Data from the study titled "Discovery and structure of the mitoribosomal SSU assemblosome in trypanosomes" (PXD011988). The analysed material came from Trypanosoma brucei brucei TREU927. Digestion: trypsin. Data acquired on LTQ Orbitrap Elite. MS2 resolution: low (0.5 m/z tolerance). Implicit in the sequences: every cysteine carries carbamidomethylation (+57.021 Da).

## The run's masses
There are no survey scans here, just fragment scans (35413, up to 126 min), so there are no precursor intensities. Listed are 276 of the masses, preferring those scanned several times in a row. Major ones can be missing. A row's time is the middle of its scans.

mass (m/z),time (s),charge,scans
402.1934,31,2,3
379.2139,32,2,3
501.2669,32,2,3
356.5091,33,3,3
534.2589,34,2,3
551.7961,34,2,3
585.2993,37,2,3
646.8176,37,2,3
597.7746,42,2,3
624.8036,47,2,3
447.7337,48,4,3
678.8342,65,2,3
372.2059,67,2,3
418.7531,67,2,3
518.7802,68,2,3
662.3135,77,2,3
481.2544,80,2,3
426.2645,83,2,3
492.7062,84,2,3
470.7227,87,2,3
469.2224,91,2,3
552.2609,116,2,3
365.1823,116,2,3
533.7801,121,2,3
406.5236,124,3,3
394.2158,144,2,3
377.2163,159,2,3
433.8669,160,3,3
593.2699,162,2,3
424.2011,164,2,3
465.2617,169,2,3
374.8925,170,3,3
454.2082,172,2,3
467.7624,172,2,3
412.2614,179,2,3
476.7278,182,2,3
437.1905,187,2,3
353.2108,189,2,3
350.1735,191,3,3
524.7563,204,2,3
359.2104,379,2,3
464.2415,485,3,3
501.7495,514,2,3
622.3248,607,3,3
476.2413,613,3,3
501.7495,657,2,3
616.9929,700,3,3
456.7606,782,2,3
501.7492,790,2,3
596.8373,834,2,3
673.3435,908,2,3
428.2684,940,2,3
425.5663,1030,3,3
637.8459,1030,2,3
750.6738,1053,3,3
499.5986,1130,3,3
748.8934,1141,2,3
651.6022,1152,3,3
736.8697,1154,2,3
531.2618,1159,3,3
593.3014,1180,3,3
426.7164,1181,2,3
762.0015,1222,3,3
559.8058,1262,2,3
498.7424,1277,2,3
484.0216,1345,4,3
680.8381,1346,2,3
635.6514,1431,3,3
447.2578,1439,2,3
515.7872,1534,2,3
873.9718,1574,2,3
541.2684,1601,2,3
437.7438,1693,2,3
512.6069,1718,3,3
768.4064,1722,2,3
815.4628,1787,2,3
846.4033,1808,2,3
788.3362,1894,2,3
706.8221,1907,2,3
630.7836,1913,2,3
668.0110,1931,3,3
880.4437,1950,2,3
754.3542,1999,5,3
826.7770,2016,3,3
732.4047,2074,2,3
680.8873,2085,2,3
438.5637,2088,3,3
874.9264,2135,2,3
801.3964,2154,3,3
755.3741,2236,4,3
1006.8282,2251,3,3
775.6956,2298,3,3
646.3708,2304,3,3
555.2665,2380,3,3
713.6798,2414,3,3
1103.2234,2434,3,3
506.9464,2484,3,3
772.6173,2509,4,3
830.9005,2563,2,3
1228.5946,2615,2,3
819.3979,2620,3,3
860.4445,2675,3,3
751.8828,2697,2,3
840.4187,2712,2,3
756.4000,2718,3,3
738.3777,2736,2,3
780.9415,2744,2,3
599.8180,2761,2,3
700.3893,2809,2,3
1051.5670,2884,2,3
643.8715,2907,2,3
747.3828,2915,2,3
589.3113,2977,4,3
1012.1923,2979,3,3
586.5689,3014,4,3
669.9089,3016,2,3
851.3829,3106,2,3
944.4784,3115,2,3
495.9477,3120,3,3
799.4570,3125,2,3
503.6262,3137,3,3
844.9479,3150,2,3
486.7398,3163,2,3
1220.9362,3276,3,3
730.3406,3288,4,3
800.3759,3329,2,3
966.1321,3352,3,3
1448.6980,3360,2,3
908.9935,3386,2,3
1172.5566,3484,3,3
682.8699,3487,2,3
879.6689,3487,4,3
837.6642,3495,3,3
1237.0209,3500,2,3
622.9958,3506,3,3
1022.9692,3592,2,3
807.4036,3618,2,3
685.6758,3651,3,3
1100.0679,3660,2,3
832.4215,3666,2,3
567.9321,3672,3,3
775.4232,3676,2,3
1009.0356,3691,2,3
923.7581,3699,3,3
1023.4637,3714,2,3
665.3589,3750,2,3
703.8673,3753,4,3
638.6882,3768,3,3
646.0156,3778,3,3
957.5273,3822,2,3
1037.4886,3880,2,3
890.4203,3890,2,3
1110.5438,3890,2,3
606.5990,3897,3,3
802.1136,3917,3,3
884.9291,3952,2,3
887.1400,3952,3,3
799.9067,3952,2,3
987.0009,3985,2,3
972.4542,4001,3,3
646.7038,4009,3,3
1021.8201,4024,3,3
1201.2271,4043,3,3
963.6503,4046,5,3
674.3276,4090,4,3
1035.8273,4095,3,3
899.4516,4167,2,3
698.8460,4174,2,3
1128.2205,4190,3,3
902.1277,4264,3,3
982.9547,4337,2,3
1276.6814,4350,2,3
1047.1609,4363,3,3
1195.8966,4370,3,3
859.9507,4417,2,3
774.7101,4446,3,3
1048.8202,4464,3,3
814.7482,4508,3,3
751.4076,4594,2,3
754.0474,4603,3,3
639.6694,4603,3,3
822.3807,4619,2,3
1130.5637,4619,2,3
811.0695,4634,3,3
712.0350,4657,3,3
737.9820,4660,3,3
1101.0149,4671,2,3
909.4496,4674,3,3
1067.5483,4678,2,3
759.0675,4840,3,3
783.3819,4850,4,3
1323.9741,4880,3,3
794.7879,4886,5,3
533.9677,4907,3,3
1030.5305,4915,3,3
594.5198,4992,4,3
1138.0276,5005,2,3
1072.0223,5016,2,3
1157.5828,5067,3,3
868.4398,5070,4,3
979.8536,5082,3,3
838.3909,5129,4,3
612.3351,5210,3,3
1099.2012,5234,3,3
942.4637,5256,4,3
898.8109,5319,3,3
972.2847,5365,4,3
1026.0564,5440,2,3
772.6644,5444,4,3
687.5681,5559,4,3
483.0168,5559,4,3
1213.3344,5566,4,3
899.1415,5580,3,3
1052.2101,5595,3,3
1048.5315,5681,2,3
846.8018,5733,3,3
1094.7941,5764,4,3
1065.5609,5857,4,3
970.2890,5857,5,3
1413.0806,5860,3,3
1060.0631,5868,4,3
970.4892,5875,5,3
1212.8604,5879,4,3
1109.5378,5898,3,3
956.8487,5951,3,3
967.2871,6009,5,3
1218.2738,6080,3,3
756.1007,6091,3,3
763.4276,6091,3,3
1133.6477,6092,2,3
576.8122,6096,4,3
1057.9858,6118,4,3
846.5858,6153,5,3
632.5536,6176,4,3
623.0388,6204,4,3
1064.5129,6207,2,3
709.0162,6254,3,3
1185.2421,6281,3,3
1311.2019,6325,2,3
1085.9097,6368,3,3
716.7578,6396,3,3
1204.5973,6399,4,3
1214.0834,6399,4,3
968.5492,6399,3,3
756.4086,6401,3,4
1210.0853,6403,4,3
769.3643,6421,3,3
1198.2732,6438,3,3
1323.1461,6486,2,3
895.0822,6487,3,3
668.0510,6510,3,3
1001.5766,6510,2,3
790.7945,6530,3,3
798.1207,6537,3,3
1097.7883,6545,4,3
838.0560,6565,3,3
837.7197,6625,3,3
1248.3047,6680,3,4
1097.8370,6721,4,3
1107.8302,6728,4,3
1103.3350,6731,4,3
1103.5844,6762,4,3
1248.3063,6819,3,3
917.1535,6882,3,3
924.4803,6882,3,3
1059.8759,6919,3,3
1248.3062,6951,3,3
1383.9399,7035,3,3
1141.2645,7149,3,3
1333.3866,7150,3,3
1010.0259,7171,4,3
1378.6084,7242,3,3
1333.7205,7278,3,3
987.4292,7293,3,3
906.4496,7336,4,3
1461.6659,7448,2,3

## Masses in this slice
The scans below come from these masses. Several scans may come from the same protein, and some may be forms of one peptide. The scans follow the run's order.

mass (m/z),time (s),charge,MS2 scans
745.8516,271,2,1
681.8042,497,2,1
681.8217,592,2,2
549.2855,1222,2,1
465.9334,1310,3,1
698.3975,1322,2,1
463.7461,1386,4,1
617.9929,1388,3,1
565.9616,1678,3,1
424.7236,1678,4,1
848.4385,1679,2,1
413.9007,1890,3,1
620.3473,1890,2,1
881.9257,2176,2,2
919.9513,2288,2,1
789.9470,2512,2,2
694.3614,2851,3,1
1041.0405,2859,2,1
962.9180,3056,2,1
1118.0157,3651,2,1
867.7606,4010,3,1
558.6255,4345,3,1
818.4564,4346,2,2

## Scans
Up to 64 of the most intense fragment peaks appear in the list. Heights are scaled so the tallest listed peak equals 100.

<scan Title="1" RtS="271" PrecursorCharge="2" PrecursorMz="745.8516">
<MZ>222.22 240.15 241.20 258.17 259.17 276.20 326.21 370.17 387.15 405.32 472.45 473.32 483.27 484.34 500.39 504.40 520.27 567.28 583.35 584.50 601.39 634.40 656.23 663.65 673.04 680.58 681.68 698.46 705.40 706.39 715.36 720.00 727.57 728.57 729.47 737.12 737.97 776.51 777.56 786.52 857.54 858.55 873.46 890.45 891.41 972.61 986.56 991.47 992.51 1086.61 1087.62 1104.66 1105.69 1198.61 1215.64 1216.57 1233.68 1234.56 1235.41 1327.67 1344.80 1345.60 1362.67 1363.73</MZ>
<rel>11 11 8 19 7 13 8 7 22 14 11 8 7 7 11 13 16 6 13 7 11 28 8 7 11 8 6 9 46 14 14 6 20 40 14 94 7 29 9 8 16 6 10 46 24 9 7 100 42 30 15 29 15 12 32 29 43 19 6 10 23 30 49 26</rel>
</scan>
Ions assigned: 276.20 is y2 +EK, 405.32 is y3 +E, 520.27 is y4 +D, 634.40 is y5 +N, 705.40 is y6 +A, 776.51 is y7 +A, 890.45 is y8 +N, 991.47 is y9 +T, 1104.66 is y10 +I, 1233.68 is y11 +E, 1362.67 is y12 +E, 258.17 is b2 +KE, 387.15 is b3 +E, 500.39 is b4 +I, 601.39 is b5 +T, 715.36 is b6 +N, 786.52 is b7 +A, 857.54 is b8 +A, 1086.61 is b10 +ND, 1215.64 is b11 +E, 873.46 is y8-NH3, 240.15 is b2-H2O, 370.17 is b3-NH3, 483.27 is b4-NH3, 583.35 is b5-H2O, 698.46 is b6-NH3, 1198.61 is b11-NH3, 1327.67 is b12-NH3, 472.45 is a4, 673.04 is b12++ or y12-H2O++, 737.12 is precursor-H2O++, 706.39 is y6 iso1, 777.56 is y7 iso1, 858.55 is b8 iso1, 891.41 is y8 iso1, 992.51 is y9 iso1, 1105.69 is y10 iso1, 1216.57 is b11 iso1, 1234.56 is y11 iso1, 1363.73 is y12 iso1
Candidate sequences:
1. KEEITNAANDEEK	very high

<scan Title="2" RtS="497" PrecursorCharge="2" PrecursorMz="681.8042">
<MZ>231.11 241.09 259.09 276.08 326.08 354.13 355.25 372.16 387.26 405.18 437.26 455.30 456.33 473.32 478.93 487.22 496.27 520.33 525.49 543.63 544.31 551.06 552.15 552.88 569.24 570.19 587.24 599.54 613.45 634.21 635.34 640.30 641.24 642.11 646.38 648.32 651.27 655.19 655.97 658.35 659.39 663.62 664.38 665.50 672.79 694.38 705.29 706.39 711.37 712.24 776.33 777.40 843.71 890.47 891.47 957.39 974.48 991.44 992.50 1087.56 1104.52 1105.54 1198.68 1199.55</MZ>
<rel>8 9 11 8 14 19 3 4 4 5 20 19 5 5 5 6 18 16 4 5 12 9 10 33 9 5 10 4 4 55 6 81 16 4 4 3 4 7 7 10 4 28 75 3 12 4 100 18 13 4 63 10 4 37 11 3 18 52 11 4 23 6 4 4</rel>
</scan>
Compared with scan 1, this peptide measures about 128.09 Da lighter. The peaks in common include scan 1's y3, y4, y5, y6, y7, y8, y9 and y10. Moved by the same mass: that scan's b3 to 259.09 (b2 here), b4 to 372.16 (b3 here), b5 to 473.32 (b4 here), b6 to 587.24 (b5 here), b7 to 658.35 (b6 here).
Ions assigned: 276.08 is y2 +EK, 405.18 is y3 +E, 520.33 is y4 +D, 634.21 is y5 +N, 705.29 is y6 +A, 776.33 is y7 +A, 890.47 is y8 +N, 991.44 is y9 +T, 496.27 is y9++, 1104.52 is y10 +I, 552.88 is y10++, 259.09 is b2 +EE, 372.16 is b3 +I, 473.32 is b4 +T, 587.24 is b5 +N, 658.35 is b6 +A, 387.26 is y3-H2O, 974.48 is y9-NH3, 487.22 is y9-H2O++, 241.09 is b2-H2O, 354.13 is b3-H2O, 455.30 is b4-H2O, 569.24 is b5-H2O, 640.30 is b6-H2O, 711.37 is b7-H2O, 231.11 is a2, 672.79 is precursor-H2O++, 355.25 is b3-H2O iso1, 456.33 is b4-H2O iso1, 635.34 is y5 iso1, 659.39 is b6 iso1, 706.39 is y6 iso1, 777.40 is y7 iso1, 891.47 is y8 iso1, 992.50 is y9 iso1, 1105.54 is y10 iso1
Candidate sequences:
1. EEITNAANDEEK	very high

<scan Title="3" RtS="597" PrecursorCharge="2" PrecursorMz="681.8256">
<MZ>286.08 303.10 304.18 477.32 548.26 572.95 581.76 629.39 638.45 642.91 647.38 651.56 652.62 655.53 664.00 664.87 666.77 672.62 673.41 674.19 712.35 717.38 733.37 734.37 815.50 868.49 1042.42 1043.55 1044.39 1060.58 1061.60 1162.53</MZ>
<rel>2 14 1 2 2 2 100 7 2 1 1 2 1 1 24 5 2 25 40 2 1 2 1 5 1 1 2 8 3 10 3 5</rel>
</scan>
Ions assigned: 477.32 is y5, 548.26 is y6 +A, 734.37 is y8 +SV, 1162.53 is y12, 581.76 is y12++, 572.95 is y12-H2O++, 672.62 is precursor-H2O++
Candidate sequences:
1. TVPSDESVATSGGR	high

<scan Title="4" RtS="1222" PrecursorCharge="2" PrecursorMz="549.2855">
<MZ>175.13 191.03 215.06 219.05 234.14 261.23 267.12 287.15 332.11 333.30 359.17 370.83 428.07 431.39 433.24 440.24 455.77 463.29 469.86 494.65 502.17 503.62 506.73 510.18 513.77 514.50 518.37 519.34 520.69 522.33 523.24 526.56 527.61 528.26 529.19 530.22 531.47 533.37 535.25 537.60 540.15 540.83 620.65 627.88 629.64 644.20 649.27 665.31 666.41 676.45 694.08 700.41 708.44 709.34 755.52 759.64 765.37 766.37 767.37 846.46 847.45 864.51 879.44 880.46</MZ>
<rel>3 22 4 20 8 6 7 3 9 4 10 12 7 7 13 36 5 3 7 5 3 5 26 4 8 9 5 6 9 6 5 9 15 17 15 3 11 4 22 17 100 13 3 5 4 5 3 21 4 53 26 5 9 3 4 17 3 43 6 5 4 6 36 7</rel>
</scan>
Ions assigned: 234.14 is y2 +SK, 665.31 is y6, 766.37 is y7 +T, 879.44 is y8 +L, 440.24 is y8++, 513.77 is y9++ +F, 219.05 is b2 +AF, 332.11 is b3 +L, 433.24 is b4 +T, 765.37 is b7 +CTA, 864.51 is b8 +V, 846.46 is b8-H2O, 191.03 is a2, 540.15 is precursor-H2O++, 767.37 is y7 iso1, 880.46 is y8 iso1
Candidate sequences:
1. AFLTCTAVSK	very high

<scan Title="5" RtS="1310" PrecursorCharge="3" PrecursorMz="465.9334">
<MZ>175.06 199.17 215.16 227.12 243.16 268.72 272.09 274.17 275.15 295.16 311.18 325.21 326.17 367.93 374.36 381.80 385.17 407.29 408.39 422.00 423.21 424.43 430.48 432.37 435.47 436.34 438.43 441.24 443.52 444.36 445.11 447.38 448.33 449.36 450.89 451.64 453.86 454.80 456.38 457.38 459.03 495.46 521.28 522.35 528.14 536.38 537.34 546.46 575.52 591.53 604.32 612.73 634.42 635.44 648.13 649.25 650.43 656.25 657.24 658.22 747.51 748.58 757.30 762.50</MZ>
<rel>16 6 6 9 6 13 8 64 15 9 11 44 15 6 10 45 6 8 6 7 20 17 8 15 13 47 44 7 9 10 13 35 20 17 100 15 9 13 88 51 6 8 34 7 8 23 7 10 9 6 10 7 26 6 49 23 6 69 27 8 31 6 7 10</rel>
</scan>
Ions assigned: 175.06 is y1 +R, 407.29 is y3 +TM, 521.28 is y4 +N, 634.42 is y5 +L, 747.51 is y6 +L, 374.36 is y6++, 423.21 is b3 +REH, 536.38 is b4 +L, 268.72 is b4++, 325.21 is b5++ +L, 762.50 is b6 +L, 381.80 is b6++, 438.43 is b7++ +L, 495.46 is b8++ +N, 522.35 is y4 iso1, 537.34 is b4 iso1, 635.44 is y5 iso1, 748.58 is y6 iso1
Candidate sequences:
1. REHLLLLNTMR	very high

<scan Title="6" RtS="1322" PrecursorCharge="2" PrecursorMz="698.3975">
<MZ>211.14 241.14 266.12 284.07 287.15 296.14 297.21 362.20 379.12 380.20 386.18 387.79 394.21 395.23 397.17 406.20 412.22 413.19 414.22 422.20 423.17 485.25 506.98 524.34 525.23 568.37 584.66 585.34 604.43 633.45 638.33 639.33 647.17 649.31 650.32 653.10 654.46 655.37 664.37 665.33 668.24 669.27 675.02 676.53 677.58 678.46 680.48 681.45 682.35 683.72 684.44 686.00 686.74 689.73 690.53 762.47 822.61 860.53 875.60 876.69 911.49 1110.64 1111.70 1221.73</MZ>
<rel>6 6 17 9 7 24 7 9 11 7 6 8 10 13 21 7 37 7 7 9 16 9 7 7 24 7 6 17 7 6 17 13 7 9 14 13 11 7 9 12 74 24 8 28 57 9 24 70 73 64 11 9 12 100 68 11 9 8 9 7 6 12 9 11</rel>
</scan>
Ions assigned: 860.53 is y7, 1110.64 is y9 +HL, 423.17 is b3 +REH, 649.31 is b5 +LL, 762.47 is b6 +L, 875.60 is b7 +L, 1221.73 is b10 +NTM, 406.20 is b3-NH3, 395.23 is a3, 689.73 is precursor-H2O++, 1111.70 is y9 iso1
Candidate sequences:
1. REHLLLLNTMR	high

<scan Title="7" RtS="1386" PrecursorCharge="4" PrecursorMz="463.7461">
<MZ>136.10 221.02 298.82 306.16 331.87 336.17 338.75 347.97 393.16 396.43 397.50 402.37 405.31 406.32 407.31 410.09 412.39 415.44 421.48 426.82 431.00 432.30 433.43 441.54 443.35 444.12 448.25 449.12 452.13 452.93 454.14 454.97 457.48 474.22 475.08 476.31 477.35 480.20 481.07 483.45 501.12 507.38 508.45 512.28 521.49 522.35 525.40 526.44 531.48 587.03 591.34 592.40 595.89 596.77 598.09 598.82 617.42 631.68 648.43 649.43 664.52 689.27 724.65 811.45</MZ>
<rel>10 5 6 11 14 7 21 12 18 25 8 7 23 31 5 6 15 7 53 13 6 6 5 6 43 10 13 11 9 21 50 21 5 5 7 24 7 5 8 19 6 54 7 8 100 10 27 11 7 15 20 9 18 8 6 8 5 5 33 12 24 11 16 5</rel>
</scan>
Ions assigned: 306.16 is y2 +MR, 405.31 is y3 +V, 476.31 is y4 +A, 591.34 is y5 +D, 648.43 is y6 +G, 811.45 is y7 +Y, 406.32 is y7++, 531.48 is y9++ +LH, 595.89 is y10++ +E, 664.52 is y11++ +H, 443.35 is y11+++, 481.07 is y12+++ +L, 412.39 is b4, 525.40 is b5 +L, 331.87 is b6++ +H, 396.43 is b7++ +E, 452.93 is b8++ +L, 521.49 is b9++ +H, 421.48 is b11+++ +YG, 724.65 is b13++ +DA, 587.03 is y10-H2O++, 507.38 is b5-H2O, 136.10 is imm(Y), 477.35 is y4 iso1, 526.44 is b5 iso1, 592.40 is y5 iso1, 649.43 is y6 iso1
Candidate sequences:
1. RLAALHELHYGDAVMR	very high

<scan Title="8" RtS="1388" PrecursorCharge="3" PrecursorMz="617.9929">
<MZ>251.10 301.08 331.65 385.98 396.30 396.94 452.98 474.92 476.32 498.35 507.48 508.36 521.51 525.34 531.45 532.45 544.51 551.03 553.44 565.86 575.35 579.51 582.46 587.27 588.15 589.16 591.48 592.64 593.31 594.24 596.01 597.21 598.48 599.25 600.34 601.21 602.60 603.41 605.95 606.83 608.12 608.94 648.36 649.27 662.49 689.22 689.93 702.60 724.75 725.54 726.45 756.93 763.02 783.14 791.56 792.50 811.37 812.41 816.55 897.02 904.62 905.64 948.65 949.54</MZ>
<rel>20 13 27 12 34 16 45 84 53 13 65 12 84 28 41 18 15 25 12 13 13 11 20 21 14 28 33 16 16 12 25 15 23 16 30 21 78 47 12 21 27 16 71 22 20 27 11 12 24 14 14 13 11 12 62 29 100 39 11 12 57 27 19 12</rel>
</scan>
The same neutral mass as scan 7, at another charge and at about the same time. Recurring here: scan 7's b9++, b13++, y4, y5, y6, y7, y9++ and y10++.
Ions assigned: 476.32 is y4, 591.48 is y5 +D, 648.36 is y6 +G, 811.37 is y7 +Y, 948.65 is y8 +H, 474.92 is y8++, 531.45 is y9++ +L, 596.01 is y10++ +E, 525.34 is b5, 662.49 is b6 +H, 791.56 is b7 +E, 396.30 is b7++, 904.62 is b8 +L, 452.98 is b8++, 521.51 is b9++ +H, 689.22 is b12++ +YGD, 724.75 is b13++ +A, 507.48 is b5-H2O, 508.36 is b5-H2O iso1, 592.64 is y5 iso1, 649.27 is y6 iso1, 792.50 is b7 iso1, 812.41 is y7 iso1, 905.64 is b8 iso1, 949.54 is y8 iso1
Candidate sequences:
1. RLAALHELHYGDAVMR	very high

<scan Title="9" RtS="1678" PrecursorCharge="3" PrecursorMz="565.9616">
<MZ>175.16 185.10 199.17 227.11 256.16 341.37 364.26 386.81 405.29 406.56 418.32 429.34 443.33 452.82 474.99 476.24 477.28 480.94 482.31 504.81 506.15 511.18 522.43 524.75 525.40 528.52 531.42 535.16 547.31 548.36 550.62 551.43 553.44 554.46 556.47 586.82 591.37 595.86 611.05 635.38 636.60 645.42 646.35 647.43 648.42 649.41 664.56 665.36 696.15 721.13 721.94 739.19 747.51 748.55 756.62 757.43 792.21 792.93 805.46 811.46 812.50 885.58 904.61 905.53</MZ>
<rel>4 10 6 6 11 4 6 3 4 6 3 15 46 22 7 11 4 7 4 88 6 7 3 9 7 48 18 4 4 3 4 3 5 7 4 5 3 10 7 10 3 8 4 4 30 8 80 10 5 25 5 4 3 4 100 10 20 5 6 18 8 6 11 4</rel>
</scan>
Relative to scan 7, the neutral mass is about 156.09 Da lighter. Shared peaks include scan 7's y3, y4, y5, y6, y7, y9++, y10++ and y11++. Shifted by that mass, divided by the ion's charge: that scan's b4 to 256.16 (b3 here), b9++ to 443.33 (b8++ here).
Ions assigned: 175.16 is y1 +R, 405.29 is y3 +VM, 476.24 is y4 +A, 591.37 is y5 +D, 648.42 is y6 +G, 811.46 is y7 +Y, 531.42 is y9++ +LH, 595.86 is y10++ +E, 664.56 is y11++ +H, 721.13 is y12++ +L, 756.62 is y13++ +A, 504.81 is y13+++, 792.21 is y14++ +A, 528.52 is y14+++, 185.10 is b2 +LA, 256.16 is b3 +A, 635.38 is b6 +LHE, 748.55 is b7 +L, 885.58 is b8 +H, 443.33 is b8++, 524.75 is b9++ +Y, 553.44 is b10++ +G, 477.28 is y4 iso1, 649.41 is y6 iso1, 812.50 is y7 iso1
Candidate sequences:
1. LAALHELHYGDAVMR	very high

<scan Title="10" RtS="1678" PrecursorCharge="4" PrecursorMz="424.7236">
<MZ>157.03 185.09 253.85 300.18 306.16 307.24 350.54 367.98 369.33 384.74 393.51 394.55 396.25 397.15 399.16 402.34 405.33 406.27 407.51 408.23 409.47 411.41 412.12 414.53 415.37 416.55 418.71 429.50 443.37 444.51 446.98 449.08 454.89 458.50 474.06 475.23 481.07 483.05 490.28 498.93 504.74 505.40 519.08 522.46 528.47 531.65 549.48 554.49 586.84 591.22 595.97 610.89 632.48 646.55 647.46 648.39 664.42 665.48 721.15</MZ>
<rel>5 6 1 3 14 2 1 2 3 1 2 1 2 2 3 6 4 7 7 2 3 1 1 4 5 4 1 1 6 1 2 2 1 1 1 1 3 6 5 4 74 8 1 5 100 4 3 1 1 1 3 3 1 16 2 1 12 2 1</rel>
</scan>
The same neutral mass as scan 9, at another charge and at about the same time. Shared peaks include scan 9's b2, y3, y10++, y11++, y13+++ and y14+++.
Ions assigned: 306.16 is y2 +MR, 405.33 is y3 +V, 406.27 is y7++, 595.97 is y10++ +ELH, 664.42 is y11++ +H, 504.74 is y13+++ +AL, 528.47 is y14+++ +A, 185.09 is b2 +LA, 369.33 is b4 +AL, 610.89 is b11++, 646.55 is b12++ +A
Candidate sequences:
1. LAALHELHYGDAVMR	high

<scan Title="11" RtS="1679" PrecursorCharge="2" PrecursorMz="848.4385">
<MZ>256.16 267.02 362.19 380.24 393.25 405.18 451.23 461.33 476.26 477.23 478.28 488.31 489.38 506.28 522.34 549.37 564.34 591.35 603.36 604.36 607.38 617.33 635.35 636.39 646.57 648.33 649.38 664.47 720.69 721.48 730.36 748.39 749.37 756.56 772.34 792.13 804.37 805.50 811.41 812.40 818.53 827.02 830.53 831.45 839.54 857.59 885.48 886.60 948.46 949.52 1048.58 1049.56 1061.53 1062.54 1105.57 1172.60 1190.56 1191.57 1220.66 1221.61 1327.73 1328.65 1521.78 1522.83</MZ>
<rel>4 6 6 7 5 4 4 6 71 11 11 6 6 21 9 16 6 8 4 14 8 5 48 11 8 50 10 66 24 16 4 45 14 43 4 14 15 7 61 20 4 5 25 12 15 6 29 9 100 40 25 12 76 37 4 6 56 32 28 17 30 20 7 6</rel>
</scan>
The same neutral mass as scan 9, at another charge and at about the same time. Shared peaks include that scan's y3, y4, y5, y6, y7, y11++, y13++ and y14++.
Ions assigned: 405.18 is y3 +VMR, 476.26 is y4 +A, 591.35 is y5 +D, 648.33 is y6 +G, 811.41 is y7 +Y, 948.46 is y8 +H, 1061.53 is y9 +L, 1190.56 is y10 +E, 1327.73 is y11 +H, 664.47 is y11++, 756.56 is y13++ +AL, 792.13 is y14++ +A, 256.16 is b3 +LAA, 506.28 is b5 +LH, 635.35 is b6 +E, 748.39 is b7 +L, 885.48 is b8 +H, 1048.58 is b9 +Y, 1105.57 is b10 +G, 1220.66 is b11 +D, 1521.78 is b14 +AVM, 522.34 is y9-H2O++, 1172.60 is y10-H2O, 488.31 is b5-H2O, 489.38 is b5-NH3, 617.33 is b6-H2O, 730.36 is b7-H2O, 478.28 is a5, 607.38 is a6, 857.59 is a8, 839.54 is precursor-H2O++, 477.23 is y4 iso1, 636.39 is b6 iso1, 649.38 is y6 iso1, 749.37 is b7 iso1, 812.40 is y7 iso1, 886.60 is b8 iso1, 949.52 is y8 iso1, 1049.56 is b9 iso1, 1062.54 is y9 iso1, 1191.57 is y10 iso1, 1221.61 is b11 iso1, 1328.65 is y11 iso1, 1522.83 is b14 iso1
Candidate sequences:
1. LAALHELHYGDAVMR	very high

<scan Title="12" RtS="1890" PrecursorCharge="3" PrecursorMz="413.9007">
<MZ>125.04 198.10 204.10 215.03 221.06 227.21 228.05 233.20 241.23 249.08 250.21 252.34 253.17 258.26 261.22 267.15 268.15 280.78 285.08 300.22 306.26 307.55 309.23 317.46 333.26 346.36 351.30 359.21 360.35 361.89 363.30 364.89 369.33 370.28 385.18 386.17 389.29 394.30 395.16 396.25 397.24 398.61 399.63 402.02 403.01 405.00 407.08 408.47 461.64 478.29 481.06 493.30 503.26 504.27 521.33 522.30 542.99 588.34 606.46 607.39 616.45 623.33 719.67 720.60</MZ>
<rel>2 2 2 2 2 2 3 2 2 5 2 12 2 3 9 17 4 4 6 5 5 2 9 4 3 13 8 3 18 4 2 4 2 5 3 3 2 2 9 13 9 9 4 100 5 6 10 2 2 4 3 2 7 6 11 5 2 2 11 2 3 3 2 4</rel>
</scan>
Compared with scan 5, this peptide measures about 156.10 Da lighter. The peaks in common include that scan's y4. Shifted by that mass, divided by the ion's charge: scan 5's b3 to 267.15 (b2 here), b6 to 606.46 (b5 here), b7++ to 360.35 (b6++ here).
Ions assigned: 306.26 is y2 +MR, 521.33 is y4 +NT, 261.22 is y4++, 267.15 is b2 +EH, 493.30 is b4 +LL, 606.46 is b5 +L, 360.35 is b6++ +L, 389.29 is y3-H2O, 522.30 is y4 iso1, 607.39 is b5 iso1
Candidate sequences:
1. EHLLLLNTMR	very high

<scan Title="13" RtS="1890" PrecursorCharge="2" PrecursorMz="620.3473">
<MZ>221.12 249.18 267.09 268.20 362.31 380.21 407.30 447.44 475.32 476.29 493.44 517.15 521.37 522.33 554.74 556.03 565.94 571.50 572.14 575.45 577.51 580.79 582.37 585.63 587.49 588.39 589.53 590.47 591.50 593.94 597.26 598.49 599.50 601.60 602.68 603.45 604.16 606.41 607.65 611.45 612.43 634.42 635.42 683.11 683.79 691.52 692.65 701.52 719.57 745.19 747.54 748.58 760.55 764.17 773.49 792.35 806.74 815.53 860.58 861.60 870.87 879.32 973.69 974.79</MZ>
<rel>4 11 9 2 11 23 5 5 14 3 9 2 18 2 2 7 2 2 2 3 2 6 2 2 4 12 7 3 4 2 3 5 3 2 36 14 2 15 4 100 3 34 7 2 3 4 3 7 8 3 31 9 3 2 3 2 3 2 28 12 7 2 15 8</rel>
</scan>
Same neutral mass as scan 12, at another charge and at about the same time. Recurring here: scan 12's b2, b4, b5 and y4.
Ions assigned: 407.30 is y3 +TMR, 521.37 is y4 +N, 634.42 is y5 +L, 747.54 is y6 +L, 860.58 is y7 +L, 973.69 is y8 +L, 556.03 is y9++ +H, 267.09 is b2 +EH, 380.21 is b3 +L, 493.44 is b4 +L, 606.41 is b5 +L, 719.57 is b6 +L, 249.18 is b2-H2O, 362.31 is b3-H2O, 475.32 is b4-H2O, 588.39 is b5-H2O, 701.52 is b6-H2O, 815.53 is b7-H2O, 691.52 is a6, 611.45 is precursor-H2O++, 476.29 is b4-H2O iso1, 522.33 is y4 iso1, 635.42 is y5 iso1, 748.58 is y6 iso1, 861.60 is y7 iso1, 974.79 is y8 iso1
Candidate sequences:
1. EHLLLLNTMR	very high

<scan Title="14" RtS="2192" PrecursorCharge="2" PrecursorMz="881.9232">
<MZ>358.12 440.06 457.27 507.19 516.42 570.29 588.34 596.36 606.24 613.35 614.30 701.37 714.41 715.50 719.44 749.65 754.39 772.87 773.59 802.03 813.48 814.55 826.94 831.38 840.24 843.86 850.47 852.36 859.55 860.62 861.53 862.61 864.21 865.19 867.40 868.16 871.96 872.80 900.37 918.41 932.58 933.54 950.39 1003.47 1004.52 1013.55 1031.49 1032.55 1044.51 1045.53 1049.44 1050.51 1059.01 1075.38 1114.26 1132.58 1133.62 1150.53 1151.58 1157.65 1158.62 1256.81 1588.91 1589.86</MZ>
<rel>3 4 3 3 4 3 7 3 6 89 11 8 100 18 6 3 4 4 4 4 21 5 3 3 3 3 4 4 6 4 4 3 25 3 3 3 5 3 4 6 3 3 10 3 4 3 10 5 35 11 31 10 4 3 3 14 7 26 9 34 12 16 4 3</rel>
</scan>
Ions assigned: 516.42 is y4, 613.35 is y5 +P, 714.41 is y6 +T, 813.48 is y7 +V, 1044.51 is y9 +CA, 1157.65 is y10 +L, 1256.81 is y11 +V, 772.87 is y14++ +CGA, 507.19 is b5, 606.24 is b6 +V, 719.44 is b7 +L, 950.39 is b9 +CA, 1049.44 is b10 +V, 1150.53 is b11 +T, 596.36 is y5-NH3, 867.40 is y8-NH3, 588.34 is b6-H2O, 701.37 is b7-H2O, 1031.49 is b10-H2O, 1132.58 is b11-H2O, 614.30 is y5 iso1, 715.50 is y6 iso1, 814.55 is y7 iso1, 1032.55 is b10-H2O iso1, 1045.53 is y9 iso1, 1050.51 is b10 iso1, 1133.62 is b11-H2O iso1, 1151.58 is b11 iso1, 1158.62 is y10 iso1
Candidate sequences:
1. MSCGAVLCAVTPNQVR	very high

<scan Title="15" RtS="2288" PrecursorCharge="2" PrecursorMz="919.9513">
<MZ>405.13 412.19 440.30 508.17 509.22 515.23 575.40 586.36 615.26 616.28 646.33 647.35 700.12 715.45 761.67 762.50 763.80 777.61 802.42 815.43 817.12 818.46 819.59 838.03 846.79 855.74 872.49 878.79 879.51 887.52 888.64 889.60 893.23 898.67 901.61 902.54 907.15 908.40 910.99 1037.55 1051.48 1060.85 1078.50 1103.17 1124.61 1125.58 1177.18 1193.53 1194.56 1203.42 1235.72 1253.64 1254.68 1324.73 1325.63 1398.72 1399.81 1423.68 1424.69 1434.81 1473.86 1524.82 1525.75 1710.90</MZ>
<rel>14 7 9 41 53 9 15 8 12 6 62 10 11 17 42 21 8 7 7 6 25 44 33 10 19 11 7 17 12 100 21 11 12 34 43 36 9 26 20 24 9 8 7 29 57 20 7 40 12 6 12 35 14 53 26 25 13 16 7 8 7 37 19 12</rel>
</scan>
Ions assigned: 405.13 is y3 +TER, 575.40 is y5 +GI, 646.33 is y6 +A, 761.67 is y7 +D, 908.40 is y8 +F, 1037.55 is y9 +E, 1124.61 is y10 +S, 1253.64 is y11 +E, 1324.73 is y12 +A, 1423.68 is y13 +V, 1524.82 is y14 +T, 1710.90 is y15 +W, 515.23 is b4, 586.36 is b5 +A, 715.45 is b6 +E, 802.42 is b7 +S, 1078.50 is b9 +EF, 1193.53 is b10 +D, 1434.81 is b13 +AGI, 1235.72 is y11-H2O, 910.99 is precursor-H2O++, 647.35 is y6 iso1, 762.50 is y7 iso1, 1125.58 is y10 iso1, 1194.56 is b10 iso1, 1254.68 is y11 iso1, 1325.63 is y12 iso1, 1424.69 is y13 iso1, 1525.75 is y14 iso1
Candidate sequences:
1. KWTVAESEFDAGITER	very high

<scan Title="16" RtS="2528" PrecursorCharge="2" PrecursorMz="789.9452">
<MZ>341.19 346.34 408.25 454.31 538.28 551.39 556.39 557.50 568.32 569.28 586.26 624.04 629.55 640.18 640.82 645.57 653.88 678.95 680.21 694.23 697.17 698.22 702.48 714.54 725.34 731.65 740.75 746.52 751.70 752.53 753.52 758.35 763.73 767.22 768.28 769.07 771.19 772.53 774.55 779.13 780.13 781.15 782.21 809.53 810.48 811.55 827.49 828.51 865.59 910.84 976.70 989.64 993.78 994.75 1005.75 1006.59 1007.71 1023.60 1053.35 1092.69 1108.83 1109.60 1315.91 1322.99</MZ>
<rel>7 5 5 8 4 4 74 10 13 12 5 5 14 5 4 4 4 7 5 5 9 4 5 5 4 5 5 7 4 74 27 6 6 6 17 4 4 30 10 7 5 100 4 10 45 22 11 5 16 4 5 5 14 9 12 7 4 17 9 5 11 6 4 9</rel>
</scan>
Ions assigned: 346.34 is y3 +QAK, 556.39 is y5 +PL, 752.53 is y7 +PV, 865.59 is y8 +L, 993.78 is y9 +Q, 1108.83 is y10 +D, 1322.99 is y12 +TL, 586.26 is b5, 714.54 is b6 +Q, 827.49 is b7 +L, 1023.60 is b9 +PV, 976.70 is y9-NH3, 341.19 is b3-NH3, 454.31 is b4-NH3, 568.32 is b5-H2O, 809.53 is b7-H2O, 810.48 is b7-NH3, 1092.69 is a10, 781.15 is precursor-H2O++, 557.50 is y5 iso1, 753.52 is y7 iso1, 811.55 is b7-NH3 iso1, 828.51 is b7 iso1, 994.75 is y9 iso1
Candidate sequences:
1. QQTLDQLPVPLQAK	very high

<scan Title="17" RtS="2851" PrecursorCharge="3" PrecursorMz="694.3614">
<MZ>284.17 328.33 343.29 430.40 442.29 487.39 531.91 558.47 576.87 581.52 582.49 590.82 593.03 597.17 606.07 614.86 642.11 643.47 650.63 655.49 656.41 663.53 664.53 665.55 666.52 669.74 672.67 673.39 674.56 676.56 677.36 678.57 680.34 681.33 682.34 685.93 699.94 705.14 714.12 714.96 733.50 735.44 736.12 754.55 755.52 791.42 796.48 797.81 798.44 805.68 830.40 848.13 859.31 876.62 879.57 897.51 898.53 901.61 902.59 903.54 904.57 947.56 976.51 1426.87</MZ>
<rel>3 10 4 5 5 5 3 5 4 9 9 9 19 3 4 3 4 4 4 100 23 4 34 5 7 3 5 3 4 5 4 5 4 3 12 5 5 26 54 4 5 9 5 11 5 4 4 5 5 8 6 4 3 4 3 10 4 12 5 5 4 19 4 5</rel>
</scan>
Ions assigned: 430.40 is y4, 487.39 is y5 +G, 558.47 is y6 +A, 655.49 is y7 +P, 328.33 is y7++, 754.55 is y8 +V, 901.61 is y9 +F, 593.03 is y11++ +PW, 643.47 is y12++ +T, 796.48 is b7, 897.51 is b8 +T, 590.82 is b10++ +PW, 664.53 is b11++ +F, 1426.87 is b12 +V, 714.12 is b12++, 879.57 is b8-H2O, 976.51 is b9-H2O, 705.14 is b12-H2O++, 656.41 is y7 iso1, 755.52 is y8 iso1, 898.53 is b8 iso1
Candidate sequences:
1. VCAHSLQTPWFVPAGGVVR	very high

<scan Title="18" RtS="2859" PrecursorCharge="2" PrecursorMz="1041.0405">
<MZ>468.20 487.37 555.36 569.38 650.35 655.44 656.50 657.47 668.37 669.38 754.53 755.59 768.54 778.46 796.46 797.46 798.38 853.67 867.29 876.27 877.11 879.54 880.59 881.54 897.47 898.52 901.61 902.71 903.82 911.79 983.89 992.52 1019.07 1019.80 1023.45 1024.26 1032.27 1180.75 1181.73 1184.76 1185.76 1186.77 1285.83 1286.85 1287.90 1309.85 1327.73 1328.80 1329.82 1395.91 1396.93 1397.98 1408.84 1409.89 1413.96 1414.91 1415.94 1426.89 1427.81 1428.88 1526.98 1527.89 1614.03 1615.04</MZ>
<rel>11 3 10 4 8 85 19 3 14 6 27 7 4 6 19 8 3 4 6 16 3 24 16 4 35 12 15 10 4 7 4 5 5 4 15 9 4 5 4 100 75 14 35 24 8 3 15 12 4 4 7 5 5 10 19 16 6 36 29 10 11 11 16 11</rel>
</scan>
The same neutral mass as scan 17, in a different charge state and at about the same time. The peaks in common include that scan's b7, b8, b12, y5, y7, y8 and y9.
Ions assigned: 487.37 is y5, 655.44 is y7 +PA, 754.53 is y8 +V, 901.61 is y9 +F, 1184.76 is y11 +PW, 1285.83 is y12 +T, 1413.96 is y13 +Q, 1526.98 is y14 +L, 1614.03 is y15 +S, 876.27 is y16++ +H, 911.79 is y17++ +A, 468.20 is b4, 555.36 is b5 +S, 668.37 is b6 +L, 796.46 is b7 +Q, 897.47 is b8 +T, 1180.75 is b10 +PW, 1327.73 is b11 +F, 1426.89 is b12 +V, 1395.91 is y13-H2O, 1396.93 is y13-NH3, 650.35 is b6-H2O, 778.46 is b7-H2O, 879.54 is b8-H2O, 1408.84 is b12-H2O, 768.54 is a7, 1032.27 is precursor-H2O++, 656.50 is y7 iso1, 669.38 is b6 iso1, 755.59 is y8 iso1, 797.46 is b7 iso1, 880.59 is b8-H2O iso1, 898.52 is b8 iso1, 902.71 is y9 iso1, 1181.73 is b10 iso1, 1185.76 is y11 iso1, 1286.85 is y12 iso1, 1328.80 is b11 iso1, 1397.98 is y13-NH3 iso1, 1414.91 is y13 iso1, 1427.81 is b12 iso1, 1527.89 is y14 iso1, 1615.04 is y15 iso1
Candidate sequences:
1. VCAHSLQTPWFVPAGGVVR	very high

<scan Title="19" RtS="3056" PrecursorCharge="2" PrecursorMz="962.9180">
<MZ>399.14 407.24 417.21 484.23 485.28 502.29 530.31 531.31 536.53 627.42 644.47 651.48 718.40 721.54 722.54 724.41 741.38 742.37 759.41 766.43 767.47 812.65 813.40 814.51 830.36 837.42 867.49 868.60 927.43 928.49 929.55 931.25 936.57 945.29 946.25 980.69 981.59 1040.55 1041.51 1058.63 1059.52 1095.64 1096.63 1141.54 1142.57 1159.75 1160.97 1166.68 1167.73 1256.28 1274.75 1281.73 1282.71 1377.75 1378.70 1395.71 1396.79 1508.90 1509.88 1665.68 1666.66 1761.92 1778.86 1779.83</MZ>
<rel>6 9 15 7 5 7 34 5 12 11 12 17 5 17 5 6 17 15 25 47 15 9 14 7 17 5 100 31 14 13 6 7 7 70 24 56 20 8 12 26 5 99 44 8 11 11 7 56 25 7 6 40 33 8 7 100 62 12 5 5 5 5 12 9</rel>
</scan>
Ions assigned: 407.24 is y3 +FLK, 536.53 is y4 +E, 651.48 is y5 +D, 766.43 is y6 +D, 867.49 is y7 +T, 980.69 is y8 +L, 1095.64 is y9 +D, 1166.68 is y10 +A, 1281.73 is y11 +D, 1395.71 is y12 +N, 1508.90 is y13 +I, 812.65 is y14++ +D, 417.21 is b4, 530.31 is b5 +I, 644.47 is b6 +N, 759.41 is b7 +D, 830.36 is b8 +A, 1058.63 is b10 +DL, 1159.75 is b11 +T, 1274.75 is b12 +D, 1665.68 is b15 +DEF, 1778.86 is b16 +L, 1377.75 is y12-H2O, 399.14 is b4-H2O, 627.42 is b6-NH3, 741.38 is b7-H2O, 813.40 is b8-NH3, 927.43 is b9-H2O, 1040.55 is b10-H2O, 1041.51 is b10-NH3, 1141.54 is b11-H2O, 1142.57 is b11-NH3, 1761.92 is b16-NH3, 502.29 is a5, 531.31 is b5 iso1, 767.47 is y6 iso1, 814.51 is b8-NH3 iso1, 868.60 is y7 iso1, 981.59 is y8 iso1, 1059.52 is b10 iso1, 1096.63 is y9 iso1, 1167.73 is y10 iso1, 1282.71 is y11 iso1, 1396.79 is y12 iso1, 1509.88 is y13 iso1, 1666.66 is b15 iso1, 1779.83 is b16 iso1
Candidate sequences:
1. ADDDINDADLTDDEFLK	very high

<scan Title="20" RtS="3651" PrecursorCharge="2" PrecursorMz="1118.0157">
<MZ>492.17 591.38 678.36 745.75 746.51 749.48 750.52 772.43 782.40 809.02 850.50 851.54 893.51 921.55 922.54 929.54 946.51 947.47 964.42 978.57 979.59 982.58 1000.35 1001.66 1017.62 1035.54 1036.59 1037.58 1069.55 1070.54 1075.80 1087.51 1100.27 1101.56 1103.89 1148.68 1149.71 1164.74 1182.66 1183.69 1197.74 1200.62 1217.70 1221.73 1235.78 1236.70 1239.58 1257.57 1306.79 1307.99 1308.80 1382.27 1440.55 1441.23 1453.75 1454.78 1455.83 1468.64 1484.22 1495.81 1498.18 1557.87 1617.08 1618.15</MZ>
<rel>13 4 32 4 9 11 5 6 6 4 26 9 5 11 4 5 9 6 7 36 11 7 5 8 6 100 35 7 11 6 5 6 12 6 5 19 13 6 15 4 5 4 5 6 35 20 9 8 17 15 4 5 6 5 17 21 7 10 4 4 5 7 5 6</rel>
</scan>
Ions assigned: 492.17 is y4, 678.36 is y6 +SV, 749.48 is y7 +A, 850.50 is y8 +T, 921.55 is y9 +A, 978.57 is y10 +G, 1035.54 is y11 +G, 1148.68 is y12 +L, 1235.78 is y13 +S, 1306.79 is y14 +A, 1453.75 is y15 +F, 809.02 is y16++ +Y, 946.51 is y19++ +SST, 782.40 is b7, 929.54 is b8 +F, 1087.51 is b10 +AS, 1200.62 is b11 +L, 1257.57 is b12 +G, 1557.87 is b16, 1017.62 is y11-H2O, 1217.70 is y13-H2O, 982.58 is b9-H2O, 1069.55 is b10-H2O, 1182.66 is b11-H2O, 1239.58 is b12-H2O, 750.52 is y7 iso1, 851.54 is y8 iso1, 922.54 is y9 iso1, 979.59 is y10 iso1, 1036.59 is y11 iso1, 1149.71 is y12 iso1, 1183.69 is b11-H2O iso1, 1236.70 is y13 iso1
Candidate sequences:
1. EVDSSTYFASLGGATASVADMR	very high

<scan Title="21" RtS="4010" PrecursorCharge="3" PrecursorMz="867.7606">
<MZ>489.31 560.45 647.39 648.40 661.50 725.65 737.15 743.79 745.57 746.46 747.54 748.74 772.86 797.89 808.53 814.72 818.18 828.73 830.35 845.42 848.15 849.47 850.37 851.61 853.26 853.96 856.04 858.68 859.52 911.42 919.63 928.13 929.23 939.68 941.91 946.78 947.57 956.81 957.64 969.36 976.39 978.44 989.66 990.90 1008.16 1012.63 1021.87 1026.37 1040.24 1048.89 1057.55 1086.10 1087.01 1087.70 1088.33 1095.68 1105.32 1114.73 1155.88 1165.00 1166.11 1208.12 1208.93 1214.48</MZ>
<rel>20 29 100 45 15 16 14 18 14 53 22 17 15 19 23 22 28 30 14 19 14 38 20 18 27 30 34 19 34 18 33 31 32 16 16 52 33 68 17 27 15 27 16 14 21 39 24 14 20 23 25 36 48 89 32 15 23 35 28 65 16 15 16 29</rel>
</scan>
Ions assigned: 489.31 is y4, 560.45 is y5 +A, 647.39 is y6 +S, 746.46 is y7 +V, 859.52 is y8 +L, 928.13 is y17++, 956.81 is y18++ +G, 1208.12 is y23++, 828.73 is b16++, 830.35 is b9-H2O, 1165.00 is y22++ or b23++, 648.40 is y6 iso1, 747.54 is y7 iso1
Candidate sequences:
1. GESTGEEGTESVEHILSLVSASQVR	very high

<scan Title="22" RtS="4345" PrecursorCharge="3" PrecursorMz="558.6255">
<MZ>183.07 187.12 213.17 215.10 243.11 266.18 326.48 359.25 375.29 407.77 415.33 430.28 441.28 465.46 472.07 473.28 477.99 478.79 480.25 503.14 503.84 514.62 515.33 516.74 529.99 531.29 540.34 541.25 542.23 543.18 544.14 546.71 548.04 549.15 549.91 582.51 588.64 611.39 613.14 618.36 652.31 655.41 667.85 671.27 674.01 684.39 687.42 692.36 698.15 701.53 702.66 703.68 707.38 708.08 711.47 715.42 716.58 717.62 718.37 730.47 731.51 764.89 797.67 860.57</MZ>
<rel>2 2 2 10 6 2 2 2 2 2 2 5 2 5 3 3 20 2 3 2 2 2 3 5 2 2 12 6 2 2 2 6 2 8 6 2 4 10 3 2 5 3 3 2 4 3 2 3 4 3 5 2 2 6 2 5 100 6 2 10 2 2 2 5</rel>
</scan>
Ions assigned: 860.57 is y7, 611.39 is y10++ +PPE[Cation:K], 667.85 is y11++ +L, 716.58 is y12++ +P, 215.10 is a2
Candidate sequences:
1. LEPLPPEDVLCLLK plus a potassium ion in place of a proton (+37.956 Da), site not determined	high

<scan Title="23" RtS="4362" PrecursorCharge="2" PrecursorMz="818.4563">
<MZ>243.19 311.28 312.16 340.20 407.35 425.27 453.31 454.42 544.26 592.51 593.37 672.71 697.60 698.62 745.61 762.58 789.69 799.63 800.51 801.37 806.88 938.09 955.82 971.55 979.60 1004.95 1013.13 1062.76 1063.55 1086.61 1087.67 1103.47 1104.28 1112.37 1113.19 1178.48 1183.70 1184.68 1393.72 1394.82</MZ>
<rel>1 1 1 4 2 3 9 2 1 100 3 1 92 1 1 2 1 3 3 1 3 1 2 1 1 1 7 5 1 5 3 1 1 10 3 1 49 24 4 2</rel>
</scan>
Ions assigned: 1086.61 is y9, 1183.70 is y10 +P, 592.51 is y10++, 1393.72 is y12 +PL, 697.60 is y12++, 340.20 is b3 +LEP, 453.31 is b4 +L, 971.55 is y8-H2O, 425.27 is a4, 454.42 is b4 iso1, 1087.67 is y9 iso1, 1184.68 is y10 iso1, 1394.82 is y12 iso1
Candidate sequences:
1. LEPLPPEDVLCLLK	high

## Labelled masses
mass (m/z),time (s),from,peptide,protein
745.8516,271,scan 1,KEEITNAANDEEK,Uncharacterized protein (Q38BP8)
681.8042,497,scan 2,EEITNAANDEEK,Uncharacterized protein (Q38BP8)
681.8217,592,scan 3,TVPSDESVATSGGR,Uncharacterized protein (Q38BP8)
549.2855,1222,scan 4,AFLTCTAVSK,Uncharacterized protein (Q38BP8)
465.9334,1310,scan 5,REHLLLLNTMR,Uncharacterized protein (Q38BP8)
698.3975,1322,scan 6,REHLLLLNTMR,Uncharacterized protein (Q38BP8)
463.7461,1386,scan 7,RLAALHELHYGDAVMR,Uncharacterized protein (Q38BP8)
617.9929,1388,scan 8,RLAALHELHYGDAVMR,Uncharacterized protein (Q38BP8)
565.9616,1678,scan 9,LAALHELHYGDAVMR,Uncharacterized protein (Q38BP8)
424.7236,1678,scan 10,LAALHELHYGDAVMR,Uncharacterized protein (Q38BP8)
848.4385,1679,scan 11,LAALHELHYGDAVMR,Uncharacterized protein (Q38BP8)
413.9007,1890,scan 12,EHLLLLNTMR,Uncharacterized protein (Q38BP8)
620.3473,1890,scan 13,EHLLLLNTMR,Uncharacterized protein (Q38BP8)
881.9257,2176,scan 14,MSCGAVLCAVTPNQVR,Uncharacterized protein (Q38BP8)
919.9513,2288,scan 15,KWTVAESEFDAGITER,Uncharacterized protein (Q38BP8)
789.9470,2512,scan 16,QQTLDQLPVPLQAK,Uncharacterized protein (Q38BP8)
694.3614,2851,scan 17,VCAHSLQTPWFVPAGGVVR,Uncharacterized protein (Q38BP8)
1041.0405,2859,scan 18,VCAHSLQTPWFVPAGGVVR,Uncharacterized protein (Q38BP8)
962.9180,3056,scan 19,ADDDINDADLTDDEFLK,Uncharacterized protein (Q38BP8)
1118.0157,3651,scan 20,EVDSSTYFASLGGATASVADMR,Uncharacterized protein (Q38BP8)
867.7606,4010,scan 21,GESTGEEGTESVEHILSLVSASQVR,Uncharacterized protein (Q38BP8)
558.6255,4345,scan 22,LEPLPPEDVLCLLK with a potassium ion in place of a proton (+37.956 Da); the site is not settled,Uncharacterized protein (Q38BP8)
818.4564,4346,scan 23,LEPLPPEDVLCLLK,Uncharacterized protein (Q38BP8)

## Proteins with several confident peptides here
- Scans 1, 2, 3, 4, 5, 6, 7, 8, 9, 10, 11, 12, 13, 14, 15, 16, 17, 18, 19, 20, 21, 22 and 23: 16 peptides of Uncharacterized protein (Tb10.70.3940, Q38BP8). These scans cover residues 34-47, 80-104, 169-184, 191-245, 274-319, 326-339 and 433-469 of its 1802 residues.